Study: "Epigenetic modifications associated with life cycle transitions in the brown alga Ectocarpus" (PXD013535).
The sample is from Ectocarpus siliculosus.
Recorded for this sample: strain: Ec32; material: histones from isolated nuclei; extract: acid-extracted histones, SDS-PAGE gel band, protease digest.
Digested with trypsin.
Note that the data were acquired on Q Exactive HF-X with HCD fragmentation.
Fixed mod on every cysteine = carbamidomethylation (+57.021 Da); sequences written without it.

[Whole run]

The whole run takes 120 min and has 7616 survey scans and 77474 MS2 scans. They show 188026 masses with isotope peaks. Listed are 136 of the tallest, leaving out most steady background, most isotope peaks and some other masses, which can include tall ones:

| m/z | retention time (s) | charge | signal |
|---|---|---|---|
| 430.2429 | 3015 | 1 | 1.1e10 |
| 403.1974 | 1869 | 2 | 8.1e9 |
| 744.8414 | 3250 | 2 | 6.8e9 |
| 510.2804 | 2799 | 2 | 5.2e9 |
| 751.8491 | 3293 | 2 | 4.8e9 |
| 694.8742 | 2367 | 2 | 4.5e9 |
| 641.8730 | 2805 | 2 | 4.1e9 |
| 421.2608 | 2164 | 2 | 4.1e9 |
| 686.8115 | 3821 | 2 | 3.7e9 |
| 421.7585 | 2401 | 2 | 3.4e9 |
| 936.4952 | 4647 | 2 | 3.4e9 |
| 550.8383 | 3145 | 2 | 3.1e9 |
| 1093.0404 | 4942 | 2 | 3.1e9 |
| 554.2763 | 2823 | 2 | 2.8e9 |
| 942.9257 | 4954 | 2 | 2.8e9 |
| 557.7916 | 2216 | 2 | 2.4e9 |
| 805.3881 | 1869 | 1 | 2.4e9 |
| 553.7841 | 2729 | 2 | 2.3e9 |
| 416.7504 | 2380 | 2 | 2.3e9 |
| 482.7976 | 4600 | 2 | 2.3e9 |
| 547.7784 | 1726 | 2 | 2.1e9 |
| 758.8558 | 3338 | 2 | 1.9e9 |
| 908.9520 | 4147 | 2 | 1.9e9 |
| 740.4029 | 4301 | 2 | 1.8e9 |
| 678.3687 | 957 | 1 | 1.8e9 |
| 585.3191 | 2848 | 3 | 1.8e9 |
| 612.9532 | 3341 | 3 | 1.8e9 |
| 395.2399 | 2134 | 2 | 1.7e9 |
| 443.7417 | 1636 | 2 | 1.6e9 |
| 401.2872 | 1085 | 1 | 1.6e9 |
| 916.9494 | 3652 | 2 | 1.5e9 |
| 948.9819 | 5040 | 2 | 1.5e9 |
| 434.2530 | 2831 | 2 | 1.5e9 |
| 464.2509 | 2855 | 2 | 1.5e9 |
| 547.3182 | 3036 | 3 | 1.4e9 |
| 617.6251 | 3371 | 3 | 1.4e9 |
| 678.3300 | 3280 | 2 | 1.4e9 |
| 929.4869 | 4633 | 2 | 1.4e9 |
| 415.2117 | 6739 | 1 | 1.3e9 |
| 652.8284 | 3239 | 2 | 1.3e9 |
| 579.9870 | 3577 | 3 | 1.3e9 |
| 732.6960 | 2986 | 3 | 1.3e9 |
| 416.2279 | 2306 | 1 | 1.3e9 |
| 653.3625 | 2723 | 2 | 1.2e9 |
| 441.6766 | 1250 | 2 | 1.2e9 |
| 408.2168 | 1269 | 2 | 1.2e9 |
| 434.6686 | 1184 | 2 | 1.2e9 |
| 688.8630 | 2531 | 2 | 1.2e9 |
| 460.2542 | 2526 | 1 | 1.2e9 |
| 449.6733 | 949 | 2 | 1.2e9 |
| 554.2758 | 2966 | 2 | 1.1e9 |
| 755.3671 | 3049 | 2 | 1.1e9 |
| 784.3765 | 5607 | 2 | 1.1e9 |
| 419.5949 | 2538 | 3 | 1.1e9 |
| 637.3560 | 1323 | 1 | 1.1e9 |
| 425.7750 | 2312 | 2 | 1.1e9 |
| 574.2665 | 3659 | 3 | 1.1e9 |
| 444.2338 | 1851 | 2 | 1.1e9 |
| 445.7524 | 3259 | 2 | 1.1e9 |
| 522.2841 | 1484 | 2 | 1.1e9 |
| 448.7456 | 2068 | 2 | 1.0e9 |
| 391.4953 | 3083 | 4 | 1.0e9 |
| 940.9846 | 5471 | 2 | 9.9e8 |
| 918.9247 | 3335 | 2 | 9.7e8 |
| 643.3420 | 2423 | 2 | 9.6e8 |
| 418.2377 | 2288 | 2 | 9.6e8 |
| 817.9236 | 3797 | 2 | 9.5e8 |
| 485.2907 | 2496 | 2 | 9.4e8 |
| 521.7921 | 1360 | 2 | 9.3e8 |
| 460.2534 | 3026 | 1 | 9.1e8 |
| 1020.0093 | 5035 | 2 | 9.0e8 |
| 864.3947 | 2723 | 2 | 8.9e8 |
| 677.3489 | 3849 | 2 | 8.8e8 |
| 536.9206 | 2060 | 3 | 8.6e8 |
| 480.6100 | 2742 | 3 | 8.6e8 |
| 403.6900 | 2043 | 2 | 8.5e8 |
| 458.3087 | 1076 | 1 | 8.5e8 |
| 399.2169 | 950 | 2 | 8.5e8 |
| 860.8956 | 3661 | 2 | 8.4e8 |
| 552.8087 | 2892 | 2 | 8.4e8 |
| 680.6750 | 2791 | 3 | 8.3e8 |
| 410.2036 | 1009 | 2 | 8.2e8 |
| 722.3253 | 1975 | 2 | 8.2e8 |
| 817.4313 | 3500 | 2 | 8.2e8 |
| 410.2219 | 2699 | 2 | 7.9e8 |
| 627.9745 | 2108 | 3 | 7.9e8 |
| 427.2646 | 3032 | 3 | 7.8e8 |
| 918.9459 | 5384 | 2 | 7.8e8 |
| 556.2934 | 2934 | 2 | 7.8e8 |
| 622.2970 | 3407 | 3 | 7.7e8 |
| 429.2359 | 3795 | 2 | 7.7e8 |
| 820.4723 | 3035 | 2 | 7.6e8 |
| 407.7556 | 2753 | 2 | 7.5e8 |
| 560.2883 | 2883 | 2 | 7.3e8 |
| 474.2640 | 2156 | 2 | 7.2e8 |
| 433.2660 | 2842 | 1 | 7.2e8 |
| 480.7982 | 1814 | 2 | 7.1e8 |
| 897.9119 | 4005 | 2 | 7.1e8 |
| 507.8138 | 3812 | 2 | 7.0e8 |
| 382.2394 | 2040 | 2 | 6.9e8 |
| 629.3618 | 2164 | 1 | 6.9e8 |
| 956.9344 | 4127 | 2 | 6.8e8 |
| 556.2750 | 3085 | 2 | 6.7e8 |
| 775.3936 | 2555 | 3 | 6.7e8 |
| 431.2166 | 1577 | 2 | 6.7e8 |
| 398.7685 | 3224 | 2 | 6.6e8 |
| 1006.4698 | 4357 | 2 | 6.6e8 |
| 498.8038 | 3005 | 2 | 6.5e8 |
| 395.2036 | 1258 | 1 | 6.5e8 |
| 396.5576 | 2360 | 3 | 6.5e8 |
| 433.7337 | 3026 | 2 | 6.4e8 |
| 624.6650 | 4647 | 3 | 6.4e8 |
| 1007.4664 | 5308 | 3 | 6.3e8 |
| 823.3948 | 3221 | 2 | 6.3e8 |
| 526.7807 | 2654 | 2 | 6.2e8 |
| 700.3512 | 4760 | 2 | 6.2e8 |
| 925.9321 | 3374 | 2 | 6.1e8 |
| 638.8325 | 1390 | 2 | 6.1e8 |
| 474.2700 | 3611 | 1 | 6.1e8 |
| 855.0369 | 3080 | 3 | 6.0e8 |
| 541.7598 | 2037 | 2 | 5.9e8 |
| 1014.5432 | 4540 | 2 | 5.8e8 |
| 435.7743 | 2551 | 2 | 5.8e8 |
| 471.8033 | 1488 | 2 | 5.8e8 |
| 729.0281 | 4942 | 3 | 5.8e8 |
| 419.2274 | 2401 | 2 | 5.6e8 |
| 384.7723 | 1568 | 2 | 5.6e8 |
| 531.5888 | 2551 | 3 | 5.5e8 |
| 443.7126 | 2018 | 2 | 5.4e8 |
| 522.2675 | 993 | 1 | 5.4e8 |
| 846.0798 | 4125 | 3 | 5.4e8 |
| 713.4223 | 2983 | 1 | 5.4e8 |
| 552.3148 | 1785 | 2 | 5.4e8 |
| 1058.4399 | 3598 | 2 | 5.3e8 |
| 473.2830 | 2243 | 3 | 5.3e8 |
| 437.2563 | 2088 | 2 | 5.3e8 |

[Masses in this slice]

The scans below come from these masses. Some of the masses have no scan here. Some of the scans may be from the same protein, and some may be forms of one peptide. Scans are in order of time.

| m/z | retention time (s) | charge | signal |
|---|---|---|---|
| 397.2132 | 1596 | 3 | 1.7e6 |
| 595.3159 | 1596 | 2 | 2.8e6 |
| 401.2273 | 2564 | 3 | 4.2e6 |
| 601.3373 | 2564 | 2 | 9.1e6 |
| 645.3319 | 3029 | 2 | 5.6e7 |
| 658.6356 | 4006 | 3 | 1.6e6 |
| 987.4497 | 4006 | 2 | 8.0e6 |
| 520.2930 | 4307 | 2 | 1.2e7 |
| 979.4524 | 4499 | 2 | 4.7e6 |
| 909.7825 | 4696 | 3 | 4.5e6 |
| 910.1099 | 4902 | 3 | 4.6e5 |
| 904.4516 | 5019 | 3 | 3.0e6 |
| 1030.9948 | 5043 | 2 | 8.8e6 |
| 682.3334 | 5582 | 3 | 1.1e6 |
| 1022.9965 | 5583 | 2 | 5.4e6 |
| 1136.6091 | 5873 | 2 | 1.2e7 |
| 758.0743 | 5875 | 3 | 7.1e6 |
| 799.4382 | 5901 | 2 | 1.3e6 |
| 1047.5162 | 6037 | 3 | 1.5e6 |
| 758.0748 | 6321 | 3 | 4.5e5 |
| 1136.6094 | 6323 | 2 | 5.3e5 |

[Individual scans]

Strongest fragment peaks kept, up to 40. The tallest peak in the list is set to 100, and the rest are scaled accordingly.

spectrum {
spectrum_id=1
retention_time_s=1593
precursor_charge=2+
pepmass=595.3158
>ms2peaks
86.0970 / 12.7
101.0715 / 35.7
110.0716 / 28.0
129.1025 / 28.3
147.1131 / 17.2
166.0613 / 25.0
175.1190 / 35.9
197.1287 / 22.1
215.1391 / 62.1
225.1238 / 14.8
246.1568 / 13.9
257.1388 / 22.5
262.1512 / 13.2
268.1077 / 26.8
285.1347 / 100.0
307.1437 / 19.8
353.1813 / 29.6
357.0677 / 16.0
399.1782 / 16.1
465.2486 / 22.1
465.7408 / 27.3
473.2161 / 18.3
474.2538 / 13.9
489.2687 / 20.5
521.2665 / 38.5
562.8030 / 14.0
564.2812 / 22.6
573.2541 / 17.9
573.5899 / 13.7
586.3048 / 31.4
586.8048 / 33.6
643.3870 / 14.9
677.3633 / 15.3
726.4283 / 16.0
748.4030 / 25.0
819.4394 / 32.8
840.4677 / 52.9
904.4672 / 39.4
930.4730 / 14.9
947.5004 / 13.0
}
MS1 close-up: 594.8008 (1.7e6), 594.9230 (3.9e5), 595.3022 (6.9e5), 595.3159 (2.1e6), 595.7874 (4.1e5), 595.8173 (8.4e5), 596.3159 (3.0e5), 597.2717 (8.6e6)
Annotation:
| m/z | ion |
|---|---|
| 147.11 | y1 |
| 307.14 | y2 |
| 564.28 | y4 |
| 677.36 | y5 |
| 748.40 | y6 |
| 819.44 | y7 |
| 947.50 | y8 |
| 474.25 | y8 2+ |
| 129.10 | y1-H2O |
| 930.47 | y8-NH3 |
| 465.25 | y8-H2O 2+ |
| 465.74 | y8-NH3 2+ |
| 225.12 | b2-H2O |
| 353.18 | b3-H2O |
| 215.14 | a2 |
| 586.80 | precursor-NH3 2+ |
| 86.10 | imm. L/I |
| 101.07 | imm. Q |
Sequences that fit:
1. EIQAALKECK (prob. 0.99)
Protein: Phosphoglycerate kinase (Esi_0151_0005, D8LFP9)

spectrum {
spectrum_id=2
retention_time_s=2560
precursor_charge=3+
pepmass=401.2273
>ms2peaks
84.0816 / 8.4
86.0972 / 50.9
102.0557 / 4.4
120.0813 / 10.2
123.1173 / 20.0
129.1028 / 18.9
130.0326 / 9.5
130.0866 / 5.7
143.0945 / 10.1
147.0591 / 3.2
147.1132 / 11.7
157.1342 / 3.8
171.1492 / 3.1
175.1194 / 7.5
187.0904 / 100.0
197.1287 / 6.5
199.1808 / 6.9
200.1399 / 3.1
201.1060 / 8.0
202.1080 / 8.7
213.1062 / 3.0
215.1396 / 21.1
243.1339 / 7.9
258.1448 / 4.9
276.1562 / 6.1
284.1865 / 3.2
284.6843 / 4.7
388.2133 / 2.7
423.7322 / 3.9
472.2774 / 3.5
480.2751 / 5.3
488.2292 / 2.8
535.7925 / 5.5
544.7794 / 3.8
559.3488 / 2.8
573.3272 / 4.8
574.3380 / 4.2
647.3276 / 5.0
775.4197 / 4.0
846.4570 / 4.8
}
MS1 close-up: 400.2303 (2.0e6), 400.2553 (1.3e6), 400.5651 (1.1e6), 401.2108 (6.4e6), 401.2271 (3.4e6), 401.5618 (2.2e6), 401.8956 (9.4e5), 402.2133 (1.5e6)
Annotation:
| m/z | ion |
|---|---|
| 147.11 | y1 |
| 276.16 | y2 |
| 647.33 | y5 |
| 775.42 | y6 |
| 388.21 | y6 2+ |
| 846.46 | y7 |
| 423.73 | y7 2+ |
| 480.28 | y8 2+ |
| 243.13 | b2 |
| 129.10 | y1-H2O |
| 130.09 | y1-NH3 |
| 258.14 | y2-H2O |
| 535.79 | y9-H2O 2+ |
| 215.14 | a2 |
| 84.08 | imm. K-NH3 |
| 86.10 | imm. L/I |
| 102.06 | imm. E |
Sequences that fit:
1. LELAKELEEK (prob. 0.99)
Protein: Phosphoglycerate kinase (Esi_0151_0005, D8LFP9)

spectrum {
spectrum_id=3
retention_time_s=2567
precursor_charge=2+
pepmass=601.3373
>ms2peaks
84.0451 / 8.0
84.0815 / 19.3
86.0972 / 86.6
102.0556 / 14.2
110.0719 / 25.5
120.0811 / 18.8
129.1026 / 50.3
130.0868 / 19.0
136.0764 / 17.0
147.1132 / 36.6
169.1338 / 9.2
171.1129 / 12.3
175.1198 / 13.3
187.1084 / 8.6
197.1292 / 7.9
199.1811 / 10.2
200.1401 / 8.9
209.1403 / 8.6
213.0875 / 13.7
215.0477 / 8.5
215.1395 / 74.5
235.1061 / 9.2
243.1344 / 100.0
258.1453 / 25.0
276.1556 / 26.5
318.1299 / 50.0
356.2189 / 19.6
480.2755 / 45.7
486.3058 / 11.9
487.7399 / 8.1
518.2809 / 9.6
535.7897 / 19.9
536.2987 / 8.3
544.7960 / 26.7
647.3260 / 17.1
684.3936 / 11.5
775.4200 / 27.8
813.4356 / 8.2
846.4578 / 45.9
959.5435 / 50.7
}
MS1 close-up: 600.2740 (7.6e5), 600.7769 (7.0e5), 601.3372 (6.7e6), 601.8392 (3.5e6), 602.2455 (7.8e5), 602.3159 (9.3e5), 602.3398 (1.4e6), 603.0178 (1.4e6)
Same neutral mass as scan 2, in a different charge state and at about the same time. Recurring here: that scan's b2, y1, y2, y5, y6, y7 and y8 2+.
Annotation:
| m/z | ion |
|---|---|
| 147.11 | y1 |
| 276.16 | y2 |
| 518.28 | y4 |
| 647.33 | y5 |
| 775.42 | y6 |
| 846.46 | y7 |
| 959.54 | y8 |
| 480.28 | y8 2+ |
| 544.80 | y9 2+ |
| 243.13 | b2 |
| 356.22 | b3 |
| 684.39 | b6 |
| 129.10 | y1-H2O |
| 130.09 | y1-NH3 |
| 258.15 | y2-H2O |
| 535.79 | y9-H2O 2+ |
| 215.14 | a2 |
| 200.14 | int(AK) |
| 84.05 | imm. E-H2O |
| 84.08 | imm. K-NH3 |
| 86.10 | imm. L/I |
| 102.06 | imm. E |
Sequences that fit:
1. LELAKELEEK (prob. 0.99)
Protein: Phosphoglycerate kinase (Esi_0151_0005, D8LFP9)

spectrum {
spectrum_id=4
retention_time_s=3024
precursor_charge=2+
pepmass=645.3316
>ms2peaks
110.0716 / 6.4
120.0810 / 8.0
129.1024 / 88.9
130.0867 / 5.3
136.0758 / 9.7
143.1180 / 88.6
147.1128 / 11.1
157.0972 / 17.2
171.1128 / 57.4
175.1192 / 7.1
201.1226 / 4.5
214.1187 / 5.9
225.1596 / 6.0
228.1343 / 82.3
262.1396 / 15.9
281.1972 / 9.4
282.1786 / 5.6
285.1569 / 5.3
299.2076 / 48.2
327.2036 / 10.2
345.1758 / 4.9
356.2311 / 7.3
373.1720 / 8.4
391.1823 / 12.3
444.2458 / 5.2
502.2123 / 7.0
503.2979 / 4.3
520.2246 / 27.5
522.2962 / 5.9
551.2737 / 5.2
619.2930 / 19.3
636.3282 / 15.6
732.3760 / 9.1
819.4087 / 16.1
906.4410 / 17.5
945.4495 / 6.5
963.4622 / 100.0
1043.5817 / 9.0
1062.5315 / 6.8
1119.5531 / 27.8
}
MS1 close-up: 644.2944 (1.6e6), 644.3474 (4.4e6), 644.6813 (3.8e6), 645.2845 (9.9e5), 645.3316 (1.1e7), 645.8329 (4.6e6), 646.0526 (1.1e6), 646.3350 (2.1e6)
Annotation:
| m/z | ion |
|---|---|
| 147.11 | y1 |
| 262.14 | y2 |
| 391.18 | y3 |
| 520.22 | y4 |
| 619.29 | y5 |
| 732.38 | y6 |
| 819.41 | y7 |
| 906.44 | y8 |
| 963.46 | y9 |
| 1062.53 | y10 |
| 1119.55 | y11 |
| 171.11 | b2 |
| 228.13 | b3 |
| 327.20 | b4 |
| 129.10 | y1-H2O |
| 130.09 | y1-NH3 |
| 373.17 | y3-H2O |
| 502.21 | y4-H2O |
| 945.45 | y9-H2O |
| 551.27 | y11-H2O 2+ |
| 143.12 | a2 |
| 299.21 | a4 |
| 636.33 | precursor-H2O 2+ |
| 157.10 | int(GV) |
| 201.12 | int(SL) |
| 214.12 | int(GVG) |
| 345.18 | int(GSSL) |
Sequences that fit:
1. GLGVGSSLVEEDK (prob. 0.99)
Protein: Phosphoglycerate kinase (Esi_0151_0005, D8LFP9)

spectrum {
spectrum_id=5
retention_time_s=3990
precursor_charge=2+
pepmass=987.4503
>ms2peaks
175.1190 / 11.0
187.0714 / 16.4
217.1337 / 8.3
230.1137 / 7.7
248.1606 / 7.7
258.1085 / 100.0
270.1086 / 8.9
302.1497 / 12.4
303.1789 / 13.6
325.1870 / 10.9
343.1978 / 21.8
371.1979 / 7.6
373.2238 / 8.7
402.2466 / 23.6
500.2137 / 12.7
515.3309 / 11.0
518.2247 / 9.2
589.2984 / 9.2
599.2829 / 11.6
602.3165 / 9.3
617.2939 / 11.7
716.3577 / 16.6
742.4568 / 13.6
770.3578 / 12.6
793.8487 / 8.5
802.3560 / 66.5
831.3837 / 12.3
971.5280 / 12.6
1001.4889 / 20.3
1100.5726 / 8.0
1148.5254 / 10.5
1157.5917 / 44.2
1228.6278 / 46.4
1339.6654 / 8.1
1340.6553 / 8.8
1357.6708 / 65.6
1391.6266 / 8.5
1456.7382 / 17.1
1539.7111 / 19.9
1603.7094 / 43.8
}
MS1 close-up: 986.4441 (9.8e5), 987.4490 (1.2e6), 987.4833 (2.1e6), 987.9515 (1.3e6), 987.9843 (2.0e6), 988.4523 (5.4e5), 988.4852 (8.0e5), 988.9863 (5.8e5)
Annotation:
| m/z | ion |
|---|---|
| 248.16 | y2 |
| 602.32 | y6 |
| 716.36 | y7 |
| 831.38 | y8 |
| 1001.49 | y10 |
| 1148.53 | y11 |
| 1391.63 | y13 |
| 1603.71 | y15 |
| 802.36 | y15 2+ |
| 187.07 | b2 |
| 258.11 | b3 |
| 1539.71 | y15-CH4SO |
| 770.36 | y15-CH4SO 2+ |
| 793.85 | y15-NH3 2+ |
| 230.11 | a3 |
| 270.11 | int(PDG) |
Sequences that fit:
1. ADAIPDGWM(ox)GLDNGPEATK (prob. 0.99)
Protein: Phosphoglycerate kinase (Esi_0151_0005, D8LFP9)

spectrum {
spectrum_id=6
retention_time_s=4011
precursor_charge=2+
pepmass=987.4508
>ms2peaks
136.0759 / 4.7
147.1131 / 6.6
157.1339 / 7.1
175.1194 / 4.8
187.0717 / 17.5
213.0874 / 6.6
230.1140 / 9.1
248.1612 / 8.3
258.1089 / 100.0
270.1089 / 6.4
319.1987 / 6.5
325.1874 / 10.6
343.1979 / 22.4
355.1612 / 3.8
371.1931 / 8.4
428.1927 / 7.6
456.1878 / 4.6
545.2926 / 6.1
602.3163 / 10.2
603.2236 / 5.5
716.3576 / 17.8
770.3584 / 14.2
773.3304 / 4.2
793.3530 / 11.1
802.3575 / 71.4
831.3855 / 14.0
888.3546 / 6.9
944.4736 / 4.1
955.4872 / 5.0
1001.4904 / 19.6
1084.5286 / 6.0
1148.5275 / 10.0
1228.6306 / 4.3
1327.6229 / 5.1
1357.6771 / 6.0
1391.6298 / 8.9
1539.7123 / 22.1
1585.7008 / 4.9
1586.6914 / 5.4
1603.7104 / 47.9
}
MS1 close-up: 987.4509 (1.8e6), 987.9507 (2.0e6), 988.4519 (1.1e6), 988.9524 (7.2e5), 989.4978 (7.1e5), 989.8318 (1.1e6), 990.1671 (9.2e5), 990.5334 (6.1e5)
Same precursor as scan 5 and at about the same time. Recurring here: scan 5's y6, y7, y8, y10, y11, y13, y15 and y15 2+.
Annotation:
| m/z | ion |
|---|---|
| 147.11 | y1 |
| 248.16 | y2 |
| 319.20 | y3 |
| 545.29 | y5 |
| 602.32 | y6 |
| 716.36 | y7 |
| 831.39 | y8 |
| 944.47 | y9 |
| 1001.49 | y10 |
| 1148.53 | y11 |
| 1391.63 | y13 |
| 1603.71 | y15 |
| 802.36 | y15 2+ |
| 187.07 | b2 |
| 258.11 | b3 |
| 371.19 | b4 |
| 1084.53 | y11-CH4SO |
| 1327.62 | y13-CH4SO |
| 1539.71 | y15-CH4SO |
| 1585.70 | y15-H2O |
| 1586.69 | y15-NH3 |
| 770.36 | y15-CH4SO 2+ |
| 793.35 | y15-H2O 2+ |
| 230.11 | a3 |
| 343.20 | a4 |
| 213.09 | int(PD) |
| 270.11 | int(PDG) |
| 355.16 | int(GPEA) |
| 456.19 | int(PDGW) |
| 603.22 | int(PDGWM(ox)) |
Sequences that fit:
1. ADAIPDGWM(ox)GLDNGPEATK (prob. 0.99)
Protein: Phosphoglycerate kinase (Esi_0151_0005, D8LFP9)

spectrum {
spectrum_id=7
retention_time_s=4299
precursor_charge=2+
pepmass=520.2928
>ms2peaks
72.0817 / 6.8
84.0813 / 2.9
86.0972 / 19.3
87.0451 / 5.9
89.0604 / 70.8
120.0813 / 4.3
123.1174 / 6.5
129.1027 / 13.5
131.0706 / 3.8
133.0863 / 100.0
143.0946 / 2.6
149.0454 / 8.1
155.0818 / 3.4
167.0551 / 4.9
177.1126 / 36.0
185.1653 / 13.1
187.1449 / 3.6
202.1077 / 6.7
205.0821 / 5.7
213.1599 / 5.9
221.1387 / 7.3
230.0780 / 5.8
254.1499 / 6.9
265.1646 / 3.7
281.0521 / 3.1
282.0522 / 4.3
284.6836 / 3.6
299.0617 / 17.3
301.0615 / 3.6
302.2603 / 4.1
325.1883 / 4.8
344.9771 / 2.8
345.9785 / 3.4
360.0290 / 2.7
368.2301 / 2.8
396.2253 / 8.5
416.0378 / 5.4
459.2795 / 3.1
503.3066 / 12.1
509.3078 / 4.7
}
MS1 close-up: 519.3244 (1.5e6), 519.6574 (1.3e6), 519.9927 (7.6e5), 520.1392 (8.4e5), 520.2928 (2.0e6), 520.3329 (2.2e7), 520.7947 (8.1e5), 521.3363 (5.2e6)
Annotation:
| m/z | ion |
|---|---|
| 205.08 | y2 |
| 213.16 | b2 |
| 185.17 | a2 |
| 72.08 | imm. V |
| 86.10 | imm. L/I |
Sequences that fit:
1. VLPGVAALNDA (prob. 0.30)
Protein: Phosphoglycerate kinase (Esi_0151_0005, D8LFP9), if the peptide is right

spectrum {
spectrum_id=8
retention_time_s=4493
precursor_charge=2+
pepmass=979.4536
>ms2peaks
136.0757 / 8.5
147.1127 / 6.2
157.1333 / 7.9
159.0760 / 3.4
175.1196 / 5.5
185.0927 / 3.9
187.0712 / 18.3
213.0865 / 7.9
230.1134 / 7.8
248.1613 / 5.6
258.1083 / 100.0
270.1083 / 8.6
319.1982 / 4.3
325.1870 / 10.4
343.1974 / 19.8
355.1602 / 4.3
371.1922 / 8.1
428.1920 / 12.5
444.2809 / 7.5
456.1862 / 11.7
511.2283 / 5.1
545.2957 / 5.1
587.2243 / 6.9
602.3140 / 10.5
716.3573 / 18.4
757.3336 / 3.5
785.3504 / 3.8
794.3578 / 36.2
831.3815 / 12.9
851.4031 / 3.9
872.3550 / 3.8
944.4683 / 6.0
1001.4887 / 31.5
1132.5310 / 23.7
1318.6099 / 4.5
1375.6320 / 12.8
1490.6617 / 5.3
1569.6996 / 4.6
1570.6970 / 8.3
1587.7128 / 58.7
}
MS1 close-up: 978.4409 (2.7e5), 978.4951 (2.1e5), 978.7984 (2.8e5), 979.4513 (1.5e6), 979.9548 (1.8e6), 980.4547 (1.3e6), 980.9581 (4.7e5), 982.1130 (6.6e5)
Compared with scan 5, this peptide measures about 15.99 Da lighter. The peaks in common include that scan's b2, b3, y2, y6, y7, y8 and y10. Moved by the same mass, divided by the ion's charge: scan 5's y11 to 1132.53, y13 to 1375.63, y15 to 1587.71, y15 2+ to 794.36.
Annotation:
| m/z | ion |
|---|---|
| 147.11 | y1 |
| 248.16 | y2 |
| 319.20 | y3 |
| 545.30 | y5 |
| 602.31 | y6 |
| 716.36 | y7 |
| 831.38 | y8 |
| 944.47 | y9 |
| 1001.49 | y10 |
| 1132.53 | y11 |
| 1318.61 | y12 |
| 1375.63 | y13 |
| 1490.66 | y14 |
| 1587.71 | y15 |
| 794.36 | y15 2+ |
| 187.07 | b2 |
| 258.11 | b3 |
| 371.19 | b4 |
| 1569.70 | y15-H2O |
| 1570.70 | y15-NH3 |
| 785.35 | y15-H2O 2+ |
| 159.08 | a2 |
| 230.11 | a3 |
| 343.20 | a4 |
| 185.09 | int(PD-CO) |
| 213.09 | int(PD) |
| 270.11 | int(PDG) |
| 355.16 | int(GPEA) |
| 456.19 | int(PDGW) |
| 587.22 | int(PDGWM) |
Sequences that fit:
1. ADAIPDGWMGLDNGPEATK (prob. 0.99)
Protein: Phosphoglycerate kinase (Esi_0151_0005, D8LFP9)

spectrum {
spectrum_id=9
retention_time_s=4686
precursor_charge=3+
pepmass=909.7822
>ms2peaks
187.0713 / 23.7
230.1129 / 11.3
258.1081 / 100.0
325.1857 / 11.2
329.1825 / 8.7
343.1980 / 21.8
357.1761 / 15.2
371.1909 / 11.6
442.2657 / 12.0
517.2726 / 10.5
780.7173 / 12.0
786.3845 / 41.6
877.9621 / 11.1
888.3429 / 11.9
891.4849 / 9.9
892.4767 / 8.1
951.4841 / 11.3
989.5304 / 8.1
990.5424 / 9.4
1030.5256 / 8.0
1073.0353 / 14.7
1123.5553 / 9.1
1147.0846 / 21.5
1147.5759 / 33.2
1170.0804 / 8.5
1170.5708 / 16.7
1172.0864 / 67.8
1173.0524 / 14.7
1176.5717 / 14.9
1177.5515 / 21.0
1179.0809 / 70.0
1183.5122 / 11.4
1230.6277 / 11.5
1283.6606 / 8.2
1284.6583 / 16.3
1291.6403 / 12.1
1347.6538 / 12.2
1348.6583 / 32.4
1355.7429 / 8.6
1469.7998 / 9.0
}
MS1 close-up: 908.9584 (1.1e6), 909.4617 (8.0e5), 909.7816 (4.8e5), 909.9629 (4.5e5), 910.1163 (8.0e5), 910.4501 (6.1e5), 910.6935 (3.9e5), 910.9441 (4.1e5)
Relative to scan 6, the neutral mass is about 753.44 Da heavier. Shared peaks include scan 6's b2, b3 and b4. Moved by the same mass, divided by the ion's charge: that scan's y6 to 1355.74 (y13 here), y7 to 1469.80 (y14 here), y15 2+ to 1179.08 (y22 2+ here).
Annotation:
| m/z | ion |
|---|---|
| 1355.74 | y13 |
| 1469.80 | y14 |
| 877.96 | y17 2+ |
| 951.48 | y18 2+ |
| 1073.04 | y20 2+ |
| 1179.08 | y22 2+ |
| 187.07 | b2 |
| 258.11 | b3 |
| 371.19 | b4 |
| 442.27 | y8-NH3 2+ |
| 1170.08 | y22-H2O 2+ |
| 1170.57 | y22-NH3 2+ |
| 230.11 | a3 |
| 343.20 | a4 |
Sequences that fit:
1. ADAIPDGWM(ox)GLDNGPEATKEIQAALK (prob. 0.90)
Protein: Phosphoglycerate kinase (Esi_0151_0005, D8LFP9)

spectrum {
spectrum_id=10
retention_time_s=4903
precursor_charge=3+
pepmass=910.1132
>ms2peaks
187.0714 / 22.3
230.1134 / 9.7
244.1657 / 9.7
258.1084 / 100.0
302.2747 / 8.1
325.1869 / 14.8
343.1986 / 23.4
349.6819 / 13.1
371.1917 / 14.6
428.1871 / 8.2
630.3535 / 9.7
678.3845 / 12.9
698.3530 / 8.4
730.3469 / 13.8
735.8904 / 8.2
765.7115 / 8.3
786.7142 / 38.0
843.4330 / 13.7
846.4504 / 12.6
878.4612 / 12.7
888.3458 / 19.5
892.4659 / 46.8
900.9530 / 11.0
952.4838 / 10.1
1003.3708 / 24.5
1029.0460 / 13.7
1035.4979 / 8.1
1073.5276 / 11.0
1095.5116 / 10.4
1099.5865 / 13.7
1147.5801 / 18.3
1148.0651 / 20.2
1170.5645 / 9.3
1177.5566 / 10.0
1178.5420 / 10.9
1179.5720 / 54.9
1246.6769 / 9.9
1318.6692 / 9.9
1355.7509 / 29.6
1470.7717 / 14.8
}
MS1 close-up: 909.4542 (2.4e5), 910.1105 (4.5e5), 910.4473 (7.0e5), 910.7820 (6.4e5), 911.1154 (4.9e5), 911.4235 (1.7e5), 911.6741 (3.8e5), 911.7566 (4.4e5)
Against scan 9, the neutral mass is about 0.99 Da heavier. Shared peaks include scan 9's b2, b3, b4 and y13. Moved by the same mass, divided by the ion's charge: scan 9's y14 to 1470.77, y17 2+ to 878.46, y20 2+ to 1073.53, y22 2+ to 1179.57.
Annotation:
| m/z | ion |
|---|---|
| 1355.75 | y13 |
| 678.38 | y13 2+ |
| 1470.77 | y14 |
| 735.89 | y14 2+ |
| 878.46 | y17 2+ |
| 1073.53 | y20 2+ |
| 1179.57 | y22 2+ |
| 187.07 | b2 |
| 258.11 | b3 |
| 371.19 | b4 |
| 1170.56 | y22-H2O 2+ |
| 230.11 | a3 |
| 343.20 | a4 |
Sequences that fit:
1. ADAIPDGWM(ox)GLDN(deam)GPEATKEIQAALK (prob. 0.65)
2. ADAIPDGW(ox)MGLDN(deam)GPEATKEIQAALK (prob. 0.20)
Protein: Phosphoglycerate kinase (Esi_0151_0005, D8LFP9)

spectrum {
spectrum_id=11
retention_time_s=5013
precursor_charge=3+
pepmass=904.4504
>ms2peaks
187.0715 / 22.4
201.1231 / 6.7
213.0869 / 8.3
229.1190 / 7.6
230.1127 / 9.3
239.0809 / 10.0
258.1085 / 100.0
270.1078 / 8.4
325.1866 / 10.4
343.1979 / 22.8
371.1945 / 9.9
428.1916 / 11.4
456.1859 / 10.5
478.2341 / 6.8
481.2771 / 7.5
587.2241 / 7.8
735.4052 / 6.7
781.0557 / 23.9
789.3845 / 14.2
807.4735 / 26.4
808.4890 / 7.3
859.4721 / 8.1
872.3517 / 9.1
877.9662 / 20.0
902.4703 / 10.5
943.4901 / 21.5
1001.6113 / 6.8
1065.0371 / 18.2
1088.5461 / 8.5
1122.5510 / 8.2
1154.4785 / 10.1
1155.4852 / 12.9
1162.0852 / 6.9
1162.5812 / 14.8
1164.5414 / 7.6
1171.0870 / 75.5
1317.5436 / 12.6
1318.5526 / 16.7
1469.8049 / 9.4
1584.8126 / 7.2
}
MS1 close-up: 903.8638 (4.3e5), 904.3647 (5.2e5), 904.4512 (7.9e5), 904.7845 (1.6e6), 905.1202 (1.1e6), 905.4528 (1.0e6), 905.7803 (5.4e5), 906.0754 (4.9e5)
Relative to scan 9, the neutral mass is about 16.00 Da lighter. Shared peaks include scan 9's b2, b3, b4, y14 and y17 2+. Shifted by that mass, divided by the ion's charge: scan 9's y18 2+ to 943.49, y20 2+ to 1065.04, y22 2+ to 1171.09.
Annotation:
| m/z | ion |
|---|---|
| 1001.61 | y9 |
| 1469.80 | y14 |
| 735.41 | y14 2+ |
| 1584.81 | y15 |
| 877.97 | y17 2+ |
| 943.49 | y18 2+ |
| 1065.04 | y20 2+ |
| 1122.55 | y21 2+ |
| 1171.09 | y22 2+ |
| 187.07 | b2 |
| 258.11 | b3 |
| 371.19 | b4 |
| 1162.09 | y22-H2O 2+ |
| 1162.58 | y22-NH3 2+ |
| 230.11 | a3 |
| 343.20 | a4 |
| 201.12 | int(LD-CO) |
| 213.09 | int(PD) |
| 229.12 | int(LD) |
| 270.11 | int(PDG) |
| 456.19 | int(PDGW) |
Sequences that fit:
1. ADAIPDGWMGLDNGPEATKEIQAALK (prob. 0.90)
Protein: Phosphoglycerate kinase (Esi_0151_0005, D8LFP9)

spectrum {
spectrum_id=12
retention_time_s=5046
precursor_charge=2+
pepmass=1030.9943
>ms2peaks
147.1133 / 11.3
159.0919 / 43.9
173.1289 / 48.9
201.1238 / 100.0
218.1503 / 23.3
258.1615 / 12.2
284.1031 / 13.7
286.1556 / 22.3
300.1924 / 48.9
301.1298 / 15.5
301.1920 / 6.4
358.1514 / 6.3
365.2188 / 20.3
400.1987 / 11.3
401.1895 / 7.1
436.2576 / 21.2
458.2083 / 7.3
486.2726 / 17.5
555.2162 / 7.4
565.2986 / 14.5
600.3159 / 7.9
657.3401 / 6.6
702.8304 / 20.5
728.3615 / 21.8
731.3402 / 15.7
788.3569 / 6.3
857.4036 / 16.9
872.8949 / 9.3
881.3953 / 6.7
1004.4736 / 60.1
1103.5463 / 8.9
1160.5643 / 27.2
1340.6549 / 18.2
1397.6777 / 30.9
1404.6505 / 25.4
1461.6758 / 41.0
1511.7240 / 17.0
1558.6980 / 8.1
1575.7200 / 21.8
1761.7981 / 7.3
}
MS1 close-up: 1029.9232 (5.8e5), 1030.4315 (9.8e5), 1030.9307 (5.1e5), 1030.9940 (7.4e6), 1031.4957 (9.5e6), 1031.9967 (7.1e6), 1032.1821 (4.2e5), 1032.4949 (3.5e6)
Annotation:
| m/z | ion |
|---|---|
| 147.11 | y1 |
| 218.15 | y2 |
| 365.22 | y3 |
| 436.26 | y4 |
| 565.30 | y5 |
| 728.36 | y6 |
| 857.40 | y7 |
| 1004.47 | y8 |
| 1103.55 | y9 |
| 1160.56 | y10 |
| 1404.65 | y12 |
| 702.83 | y12 2+ |
| 1461.68 | y13 |
| 731.34 | y13 2+ |
| 1575.72 | y14 |
| 788.36 | y14 2+ |
| 1761.80 | y15 |
| 881.40 | y15 2+ |
| 201.12 | b2 |
| 300.19 | b3 |
| 486.27 | b4 |
| 600.32 | b5 |
| 657.34 | b6 |
| 1340.65 | y12-CH4SO |
| 1397.68 | y13-CH4SO |
| 1511.72 | y14-CH4SO |
| 1558.70 | y14-NH3 |
| 872.89 | y15-NH3 2+ |
| 173.13 | a2 |
| 258.16 | int(VW-CO) |
| 286.16 | int(VW) |
| 301.13 | int(WN) |
| 358.15 | int(WNG) |
| 400.20 | int(VWN) |
| 401.19 | int(PM(ox)GV) |
| 159.09 | imm. W |
Sequences that fit:
1. TVVWNGPM(ox)GVFEYEAFAK (prob. 0.99)
Protein: Phosphoglycerate kinase (Esi_0151_0005, D8LFP9)

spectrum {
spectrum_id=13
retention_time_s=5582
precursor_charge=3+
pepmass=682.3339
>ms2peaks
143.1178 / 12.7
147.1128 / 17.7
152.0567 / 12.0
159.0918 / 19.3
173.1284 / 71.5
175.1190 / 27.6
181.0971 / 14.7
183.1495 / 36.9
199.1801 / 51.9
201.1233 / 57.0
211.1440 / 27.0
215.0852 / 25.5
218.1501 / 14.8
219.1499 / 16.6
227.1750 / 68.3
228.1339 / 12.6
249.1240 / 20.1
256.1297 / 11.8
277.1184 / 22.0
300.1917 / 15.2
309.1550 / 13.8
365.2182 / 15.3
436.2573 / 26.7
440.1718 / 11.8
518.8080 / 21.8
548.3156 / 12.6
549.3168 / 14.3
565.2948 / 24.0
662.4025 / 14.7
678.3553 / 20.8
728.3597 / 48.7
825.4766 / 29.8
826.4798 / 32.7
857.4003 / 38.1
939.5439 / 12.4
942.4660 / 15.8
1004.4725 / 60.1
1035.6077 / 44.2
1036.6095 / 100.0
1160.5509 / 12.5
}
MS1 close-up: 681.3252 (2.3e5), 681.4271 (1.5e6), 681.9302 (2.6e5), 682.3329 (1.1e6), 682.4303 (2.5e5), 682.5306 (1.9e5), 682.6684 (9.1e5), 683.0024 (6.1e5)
Compared with scan 12, this peptide measures about 15.99 Da lighter. Recurring here: that scan's y2, y3, y4, y5, y6, y7, y8 and y10.
Annotation:
| m/z | ion |
|---|---|
| 147.11 | y1 |
| 218.15 | y2 |
| 365.22 | y3 |
| 436.26 | y4 |
| 565.29 | y5 |
| 728.36 | y6 |
| 857.40 | y7 |
| 1004.47 | y8 |
| 1160.55 | y10 |
| 201.12 | b2 |
| 300.19 | b3 |
| 173.13 | a2 |
| 159.09 | imm. W |
Sequences that fit:
1. TVVWNGPMGVFEYEAFAK (prob. 0.99)
Protein: Phosphoglycerate kinase (Esi_0151_0005, D8LFP9)

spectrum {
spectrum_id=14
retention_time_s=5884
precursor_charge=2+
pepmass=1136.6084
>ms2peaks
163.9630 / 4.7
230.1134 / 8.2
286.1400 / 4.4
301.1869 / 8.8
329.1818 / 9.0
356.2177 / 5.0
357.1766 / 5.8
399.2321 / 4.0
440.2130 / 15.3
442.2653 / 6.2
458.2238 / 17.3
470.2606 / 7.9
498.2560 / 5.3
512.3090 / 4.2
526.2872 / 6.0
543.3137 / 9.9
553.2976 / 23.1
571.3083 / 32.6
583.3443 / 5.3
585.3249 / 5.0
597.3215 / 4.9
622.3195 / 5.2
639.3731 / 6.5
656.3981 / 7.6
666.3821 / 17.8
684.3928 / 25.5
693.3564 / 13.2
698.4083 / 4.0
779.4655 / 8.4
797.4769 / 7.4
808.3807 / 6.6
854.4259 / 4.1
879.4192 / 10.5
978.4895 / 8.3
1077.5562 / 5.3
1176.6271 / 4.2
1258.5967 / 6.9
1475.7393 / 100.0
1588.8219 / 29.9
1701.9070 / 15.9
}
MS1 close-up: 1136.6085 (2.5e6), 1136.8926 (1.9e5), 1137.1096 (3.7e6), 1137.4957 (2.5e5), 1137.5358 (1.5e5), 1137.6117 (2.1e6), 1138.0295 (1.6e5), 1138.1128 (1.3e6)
Annotation:
| m/z | ion |
|---|---|
| 622.32 | y6 |
| 693.36 | y7 |
| 808.38 | y8 |
| 879.42 | y9 |
| 978.49 | y10 |
| 1077.56 | y11 |
| 1176.63 | y12 |
| 1475.74 | y15 |
| 1588.82 | y16 |
| 1701.91 | y17 |
| 230.11 | b3 |
| 329.18 | b4 |
| 458.22 | b5 |
| 571.31 | b6 |
| 684.39 | b7 |
| 797.48 | b8 |
| 440.21 | b5-H2O |
| 553.30 | b6-H2O |
| 666.38 | b7-H2O |
| 779.47 | b8-H2O |
| 301.19 | a4 |
| 543.31 | a6 |
| 656.40 | a7 |
| 286.14 | int(GVE) |
| 356.22 | int(EII) |
| 357.18 | int(AGVE) |
| 498.26 | int(PSDVV) |
| 597.32 | int(PSDVVV) |
Sequences that fit:
1. TAGVEIILPSDVVVADAFAADAK (prob. 0.99)
Protein: Phosphoglycerate kinase (Esi_0151_0005, D8LFP9)

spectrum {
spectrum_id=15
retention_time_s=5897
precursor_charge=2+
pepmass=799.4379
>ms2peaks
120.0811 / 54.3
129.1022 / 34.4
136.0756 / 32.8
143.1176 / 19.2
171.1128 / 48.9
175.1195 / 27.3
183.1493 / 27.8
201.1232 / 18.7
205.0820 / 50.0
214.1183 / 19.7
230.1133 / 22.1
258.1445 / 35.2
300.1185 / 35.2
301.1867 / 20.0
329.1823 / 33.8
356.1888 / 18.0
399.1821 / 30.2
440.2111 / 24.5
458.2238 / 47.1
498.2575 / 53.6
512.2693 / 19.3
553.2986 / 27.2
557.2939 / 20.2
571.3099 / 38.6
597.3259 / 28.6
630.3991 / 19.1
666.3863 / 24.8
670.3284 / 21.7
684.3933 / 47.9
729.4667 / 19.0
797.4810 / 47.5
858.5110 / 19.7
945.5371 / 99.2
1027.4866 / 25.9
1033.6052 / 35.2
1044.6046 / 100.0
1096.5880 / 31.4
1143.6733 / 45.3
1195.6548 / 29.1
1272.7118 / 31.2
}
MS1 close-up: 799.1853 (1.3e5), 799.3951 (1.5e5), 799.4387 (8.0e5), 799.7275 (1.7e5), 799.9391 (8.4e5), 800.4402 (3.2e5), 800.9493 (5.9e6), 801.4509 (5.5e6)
Compared with scan 14, this peptide measures about 674.34 Da lighter. Shared peaks include that scan's b3, b4, b5, b6, b7 and b8. Moved by the same mass: scan 14's y9 to 205.08 (y2 here).
Annotation:
| m/z | ion |
|---|---|
| 205.08 | y2 |
| 230.11 | b3 |
| 329.18 | b4 |
| 458.22 | b5 |
| 571.31 | b6 |
| 684.39 | b7 |
| 797.48 | b8 |
| 1096.59 | b11 |
| 1195.65 | b12 |
| 440.21 | b5-H2O |
| 553.30 | b6-H2O |
| 666.39 | b7-H2O |
| 301.19 | a4 |
| 300.12 | int(PSD) |
| 498.26 | int(PSDVV) |
| 597.33 | int(PSDVVV) |
Sequences that fit:
1. TAGVEIILPSDVVVAD (prob. 0.99)
Protein: Phosphoglycerate kinase (Esi_0151_0005, D8LFP9)

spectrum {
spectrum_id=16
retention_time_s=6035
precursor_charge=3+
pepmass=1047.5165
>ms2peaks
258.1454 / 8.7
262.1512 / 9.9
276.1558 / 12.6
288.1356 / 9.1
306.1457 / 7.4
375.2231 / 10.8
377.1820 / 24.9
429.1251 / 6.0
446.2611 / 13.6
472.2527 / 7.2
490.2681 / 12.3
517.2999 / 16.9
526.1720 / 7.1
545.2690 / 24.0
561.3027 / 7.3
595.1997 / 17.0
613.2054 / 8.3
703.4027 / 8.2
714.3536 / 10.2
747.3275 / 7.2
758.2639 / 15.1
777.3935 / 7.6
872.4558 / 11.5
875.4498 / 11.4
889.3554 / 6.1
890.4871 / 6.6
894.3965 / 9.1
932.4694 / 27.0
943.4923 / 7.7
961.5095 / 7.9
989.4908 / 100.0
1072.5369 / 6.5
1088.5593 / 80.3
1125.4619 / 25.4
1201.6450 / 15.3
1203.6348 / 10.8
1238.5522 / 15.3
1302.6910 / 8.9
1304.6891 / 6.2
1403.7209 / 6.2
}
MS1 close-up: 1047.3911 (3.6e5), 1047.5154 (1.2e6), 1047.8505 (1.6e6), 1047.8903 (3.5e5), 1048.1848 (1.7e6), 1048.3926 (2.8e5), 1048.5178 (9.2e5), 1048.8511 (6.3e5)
Annotation:
| m/z | ion |
|---|---|
| 276.16 | y2 |
| 375.22 | y3 |
| 446.26 | y4 |
| 517.30 | y5 |
| 703.40 | y7 |
| 875.45 | y9 |
| 932.47 | y10 |
| 989.49 | y11 |
| 1088.56 | y12 |
| 1201.65 | y13 |
| 1302.69 | y14 |
| 1403.72 | y15 |
| 306.15 | b3 |
| 377.18 | b4 |
| 490.27 | b5 |
| 561.30 | b6 |
| 961.51 | b10 |
| 1203.63 | b12 |
| 1304.69 | b13 |
| 258.15 | y2-H2O |
| 288.14 | b3-H2O |
| 472.25 | b5-H2O |
| 872.46 | b9-H2O |
| 943.49 | b10-H2O |
| 1072.54 | b11-H2O |
Sequences that fit:
1. GTFAIADTLAEITSEGCTTIVGGGDSVAAVEK (prob. 0.99)
Protein: Phosphoglycerate kinase (Esi_0151_0005, D8LFP9)

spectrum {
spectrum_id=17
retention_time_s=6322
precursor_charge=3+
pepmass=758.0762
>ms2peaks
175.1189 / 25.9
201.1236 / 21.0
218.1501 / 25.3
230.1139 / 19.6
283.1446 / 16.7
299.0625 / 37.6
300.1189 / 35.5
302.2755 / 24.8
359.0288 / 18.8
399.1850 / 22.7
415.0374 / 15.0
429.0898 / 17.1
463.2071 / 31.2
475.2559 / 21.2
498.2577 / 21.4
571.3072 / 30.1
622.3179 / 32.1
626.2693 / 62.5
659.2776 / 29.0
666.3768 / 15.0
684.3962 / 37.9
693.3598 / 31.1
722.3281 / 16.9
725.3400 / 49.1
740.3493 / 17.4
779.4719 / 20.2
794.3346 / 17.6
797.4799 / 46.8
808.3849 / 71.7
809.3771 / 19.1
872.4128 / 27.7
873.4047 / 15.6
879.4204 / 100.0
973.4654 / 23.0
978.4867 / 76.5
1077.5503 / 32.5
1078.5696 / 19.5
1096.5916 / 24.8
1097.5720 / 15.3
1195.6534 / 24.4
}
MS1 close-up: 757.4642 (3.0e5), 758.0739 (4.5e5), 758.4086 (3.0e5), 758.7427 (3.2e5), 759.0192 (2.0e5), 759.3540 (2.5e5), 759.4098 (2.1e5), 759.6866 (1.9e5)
The same neutral mass as scan 14, in a different charge state, but 7 min later. The peaks in common include that scan's b7, b8, y6, y7, y8, y9, y10 and y11.
Annotation:
| m/z | ion |
|---|---|
| 218.15 | y2 |
| 475.26 | y5 |
| 622.32 | y6 |
| 693.36 | y7 |
| 808.38 | y8 |
| 879.42 | y9 |
| 978.49 | y10 |
| 1077.55 | y11 |
| 230.11 | b3 |
| 571.31 | b6 |
| 684.40 | b7 |
| 797.48 | b8 |
| 1096.59 | b11 |
| 1195.65 | b12 |
| 201.12 | y2-NH3 |
| 666.38 | b7-H2O |
| 779.47 | b8-H2O |
| 1078.57 | b11-H2O |
| 300.12 | int(PSD) |
| 399.19 | int(PSDV) |
| 498.26 | int(PSDVV) |
Sequences that fit:
1. TAGVEIILPSDVVVADAFAADAK (prob. 0.99)
Protein: Phosphoglycerate kinase (Esi_0151_0005, D8LFP9)

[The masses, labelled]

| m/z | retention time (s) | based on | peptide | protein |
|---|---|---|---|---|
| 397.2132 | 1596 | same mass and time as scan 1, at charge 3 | EIQAALKECK | Phosphoglycerate kinase (D8LFP9) |
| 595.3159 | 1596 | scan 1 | EIQAALKECK | Phosphoglycerate kinase (D8LFP9) |
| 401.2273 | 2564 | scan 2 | LELAKELEEK | Phosphoglycerate kinase (D8LFP9) |
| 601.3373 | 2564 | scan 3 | LELAKELEEK | Phosphoglycerate kinase (D8LFP9) |
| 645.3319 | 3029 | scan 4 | GLGVGSSLVEEDK | Phosphoglycerate kinase (D8LFP9) |
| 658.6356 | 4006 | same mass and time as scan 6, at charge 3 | ADAIPDGWM(ox)GLDNGPEATK | Phosphoglycerate kinase (D8LFP9) |
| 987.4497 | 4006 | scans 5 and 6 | ADAIPDGWM(ox)GLDNGPEATK | Phosphoglycerate kinase (D8LFP9) |
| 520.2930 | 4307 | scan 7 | VLPGVAALNDA (only a guess) | Phosphoglycerate kinase (D8LFP9), if the peptide is right |
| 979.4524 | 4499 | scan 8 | ADAIPDGWMGLDNGPEATK | Phosphoglycerate kinase (D8LFP9) |
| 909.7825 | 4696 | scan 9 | ADAIPDGWM(ox)GLDNGPEATKEIQAALK | Phosphoglycerate kinase (D8LFP9) |
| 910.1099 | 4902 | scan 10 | ADAIPDGWM(ox)GLDN(deam)GPEATKEIQAALK (site uncertain) | Phosphoglycerate kinase (D8LFP9) |
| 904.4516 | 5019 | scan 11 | ADAIPDGWMGLDNGPEATKEIQAALK | Phosphoglycerate kinase (D8LFP9) |
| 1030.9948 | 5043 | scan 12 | TVVWNGPM(ox)GVFEYEAFAK | Phosphoglycerate kinase (D8LFP9) |
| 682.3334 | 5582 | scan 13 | TVVWNGPMGVFEYEAFAK | Phosphoglycerate kinase (D8LFP9) |
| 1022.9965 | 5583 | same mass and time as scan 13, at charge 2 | TVVWNGPMGVFEYEAFAK | Phosphoglycerate kinase (D8LFP9) |
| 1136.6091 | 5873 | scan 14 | TAGVEIILPSDVVVADAFAADAK | Phosphoglycerate kinase (D8LFP9) |
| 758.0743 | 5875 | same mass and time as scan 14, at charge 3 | TAGVEIILPSDVVVADAFAADAK | Phosphoglycerate kinase (D8LFP9) |
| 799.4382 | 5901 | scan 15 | TAGVEIILPSDVVVAD | Phosphoglycerate kinase (D8LFP9) |
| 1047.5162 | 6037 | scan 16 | GTFAIADTLAEITSEGCTTIVGGGDSVAAVEK | Phosphoglycerate kinase (D8LFP9) |
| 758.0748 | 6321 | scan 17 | TAGVEIILPSDVVVADAFAADAK | Phosphoglycerate kinase (D8LFP9) |
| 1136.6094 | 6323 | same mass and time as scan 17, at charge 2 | TAGVEIILPSDVVVADAFAADAK | Phosphoglycerate kinase (D8LFP9) |

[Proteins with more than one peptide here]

- Scans 1, 2, 3, 4, 5, 6, 8, 9, 10, 11, 12, 13, 14, 15, 16 and 17: 9 peptides of Phosphoglycerate kinase (Esi_0151_0005, D8LFP9). These scans cover residues 278-300, 303-325 and 331-409 of its 444 residues. Scan 7 may belong here too.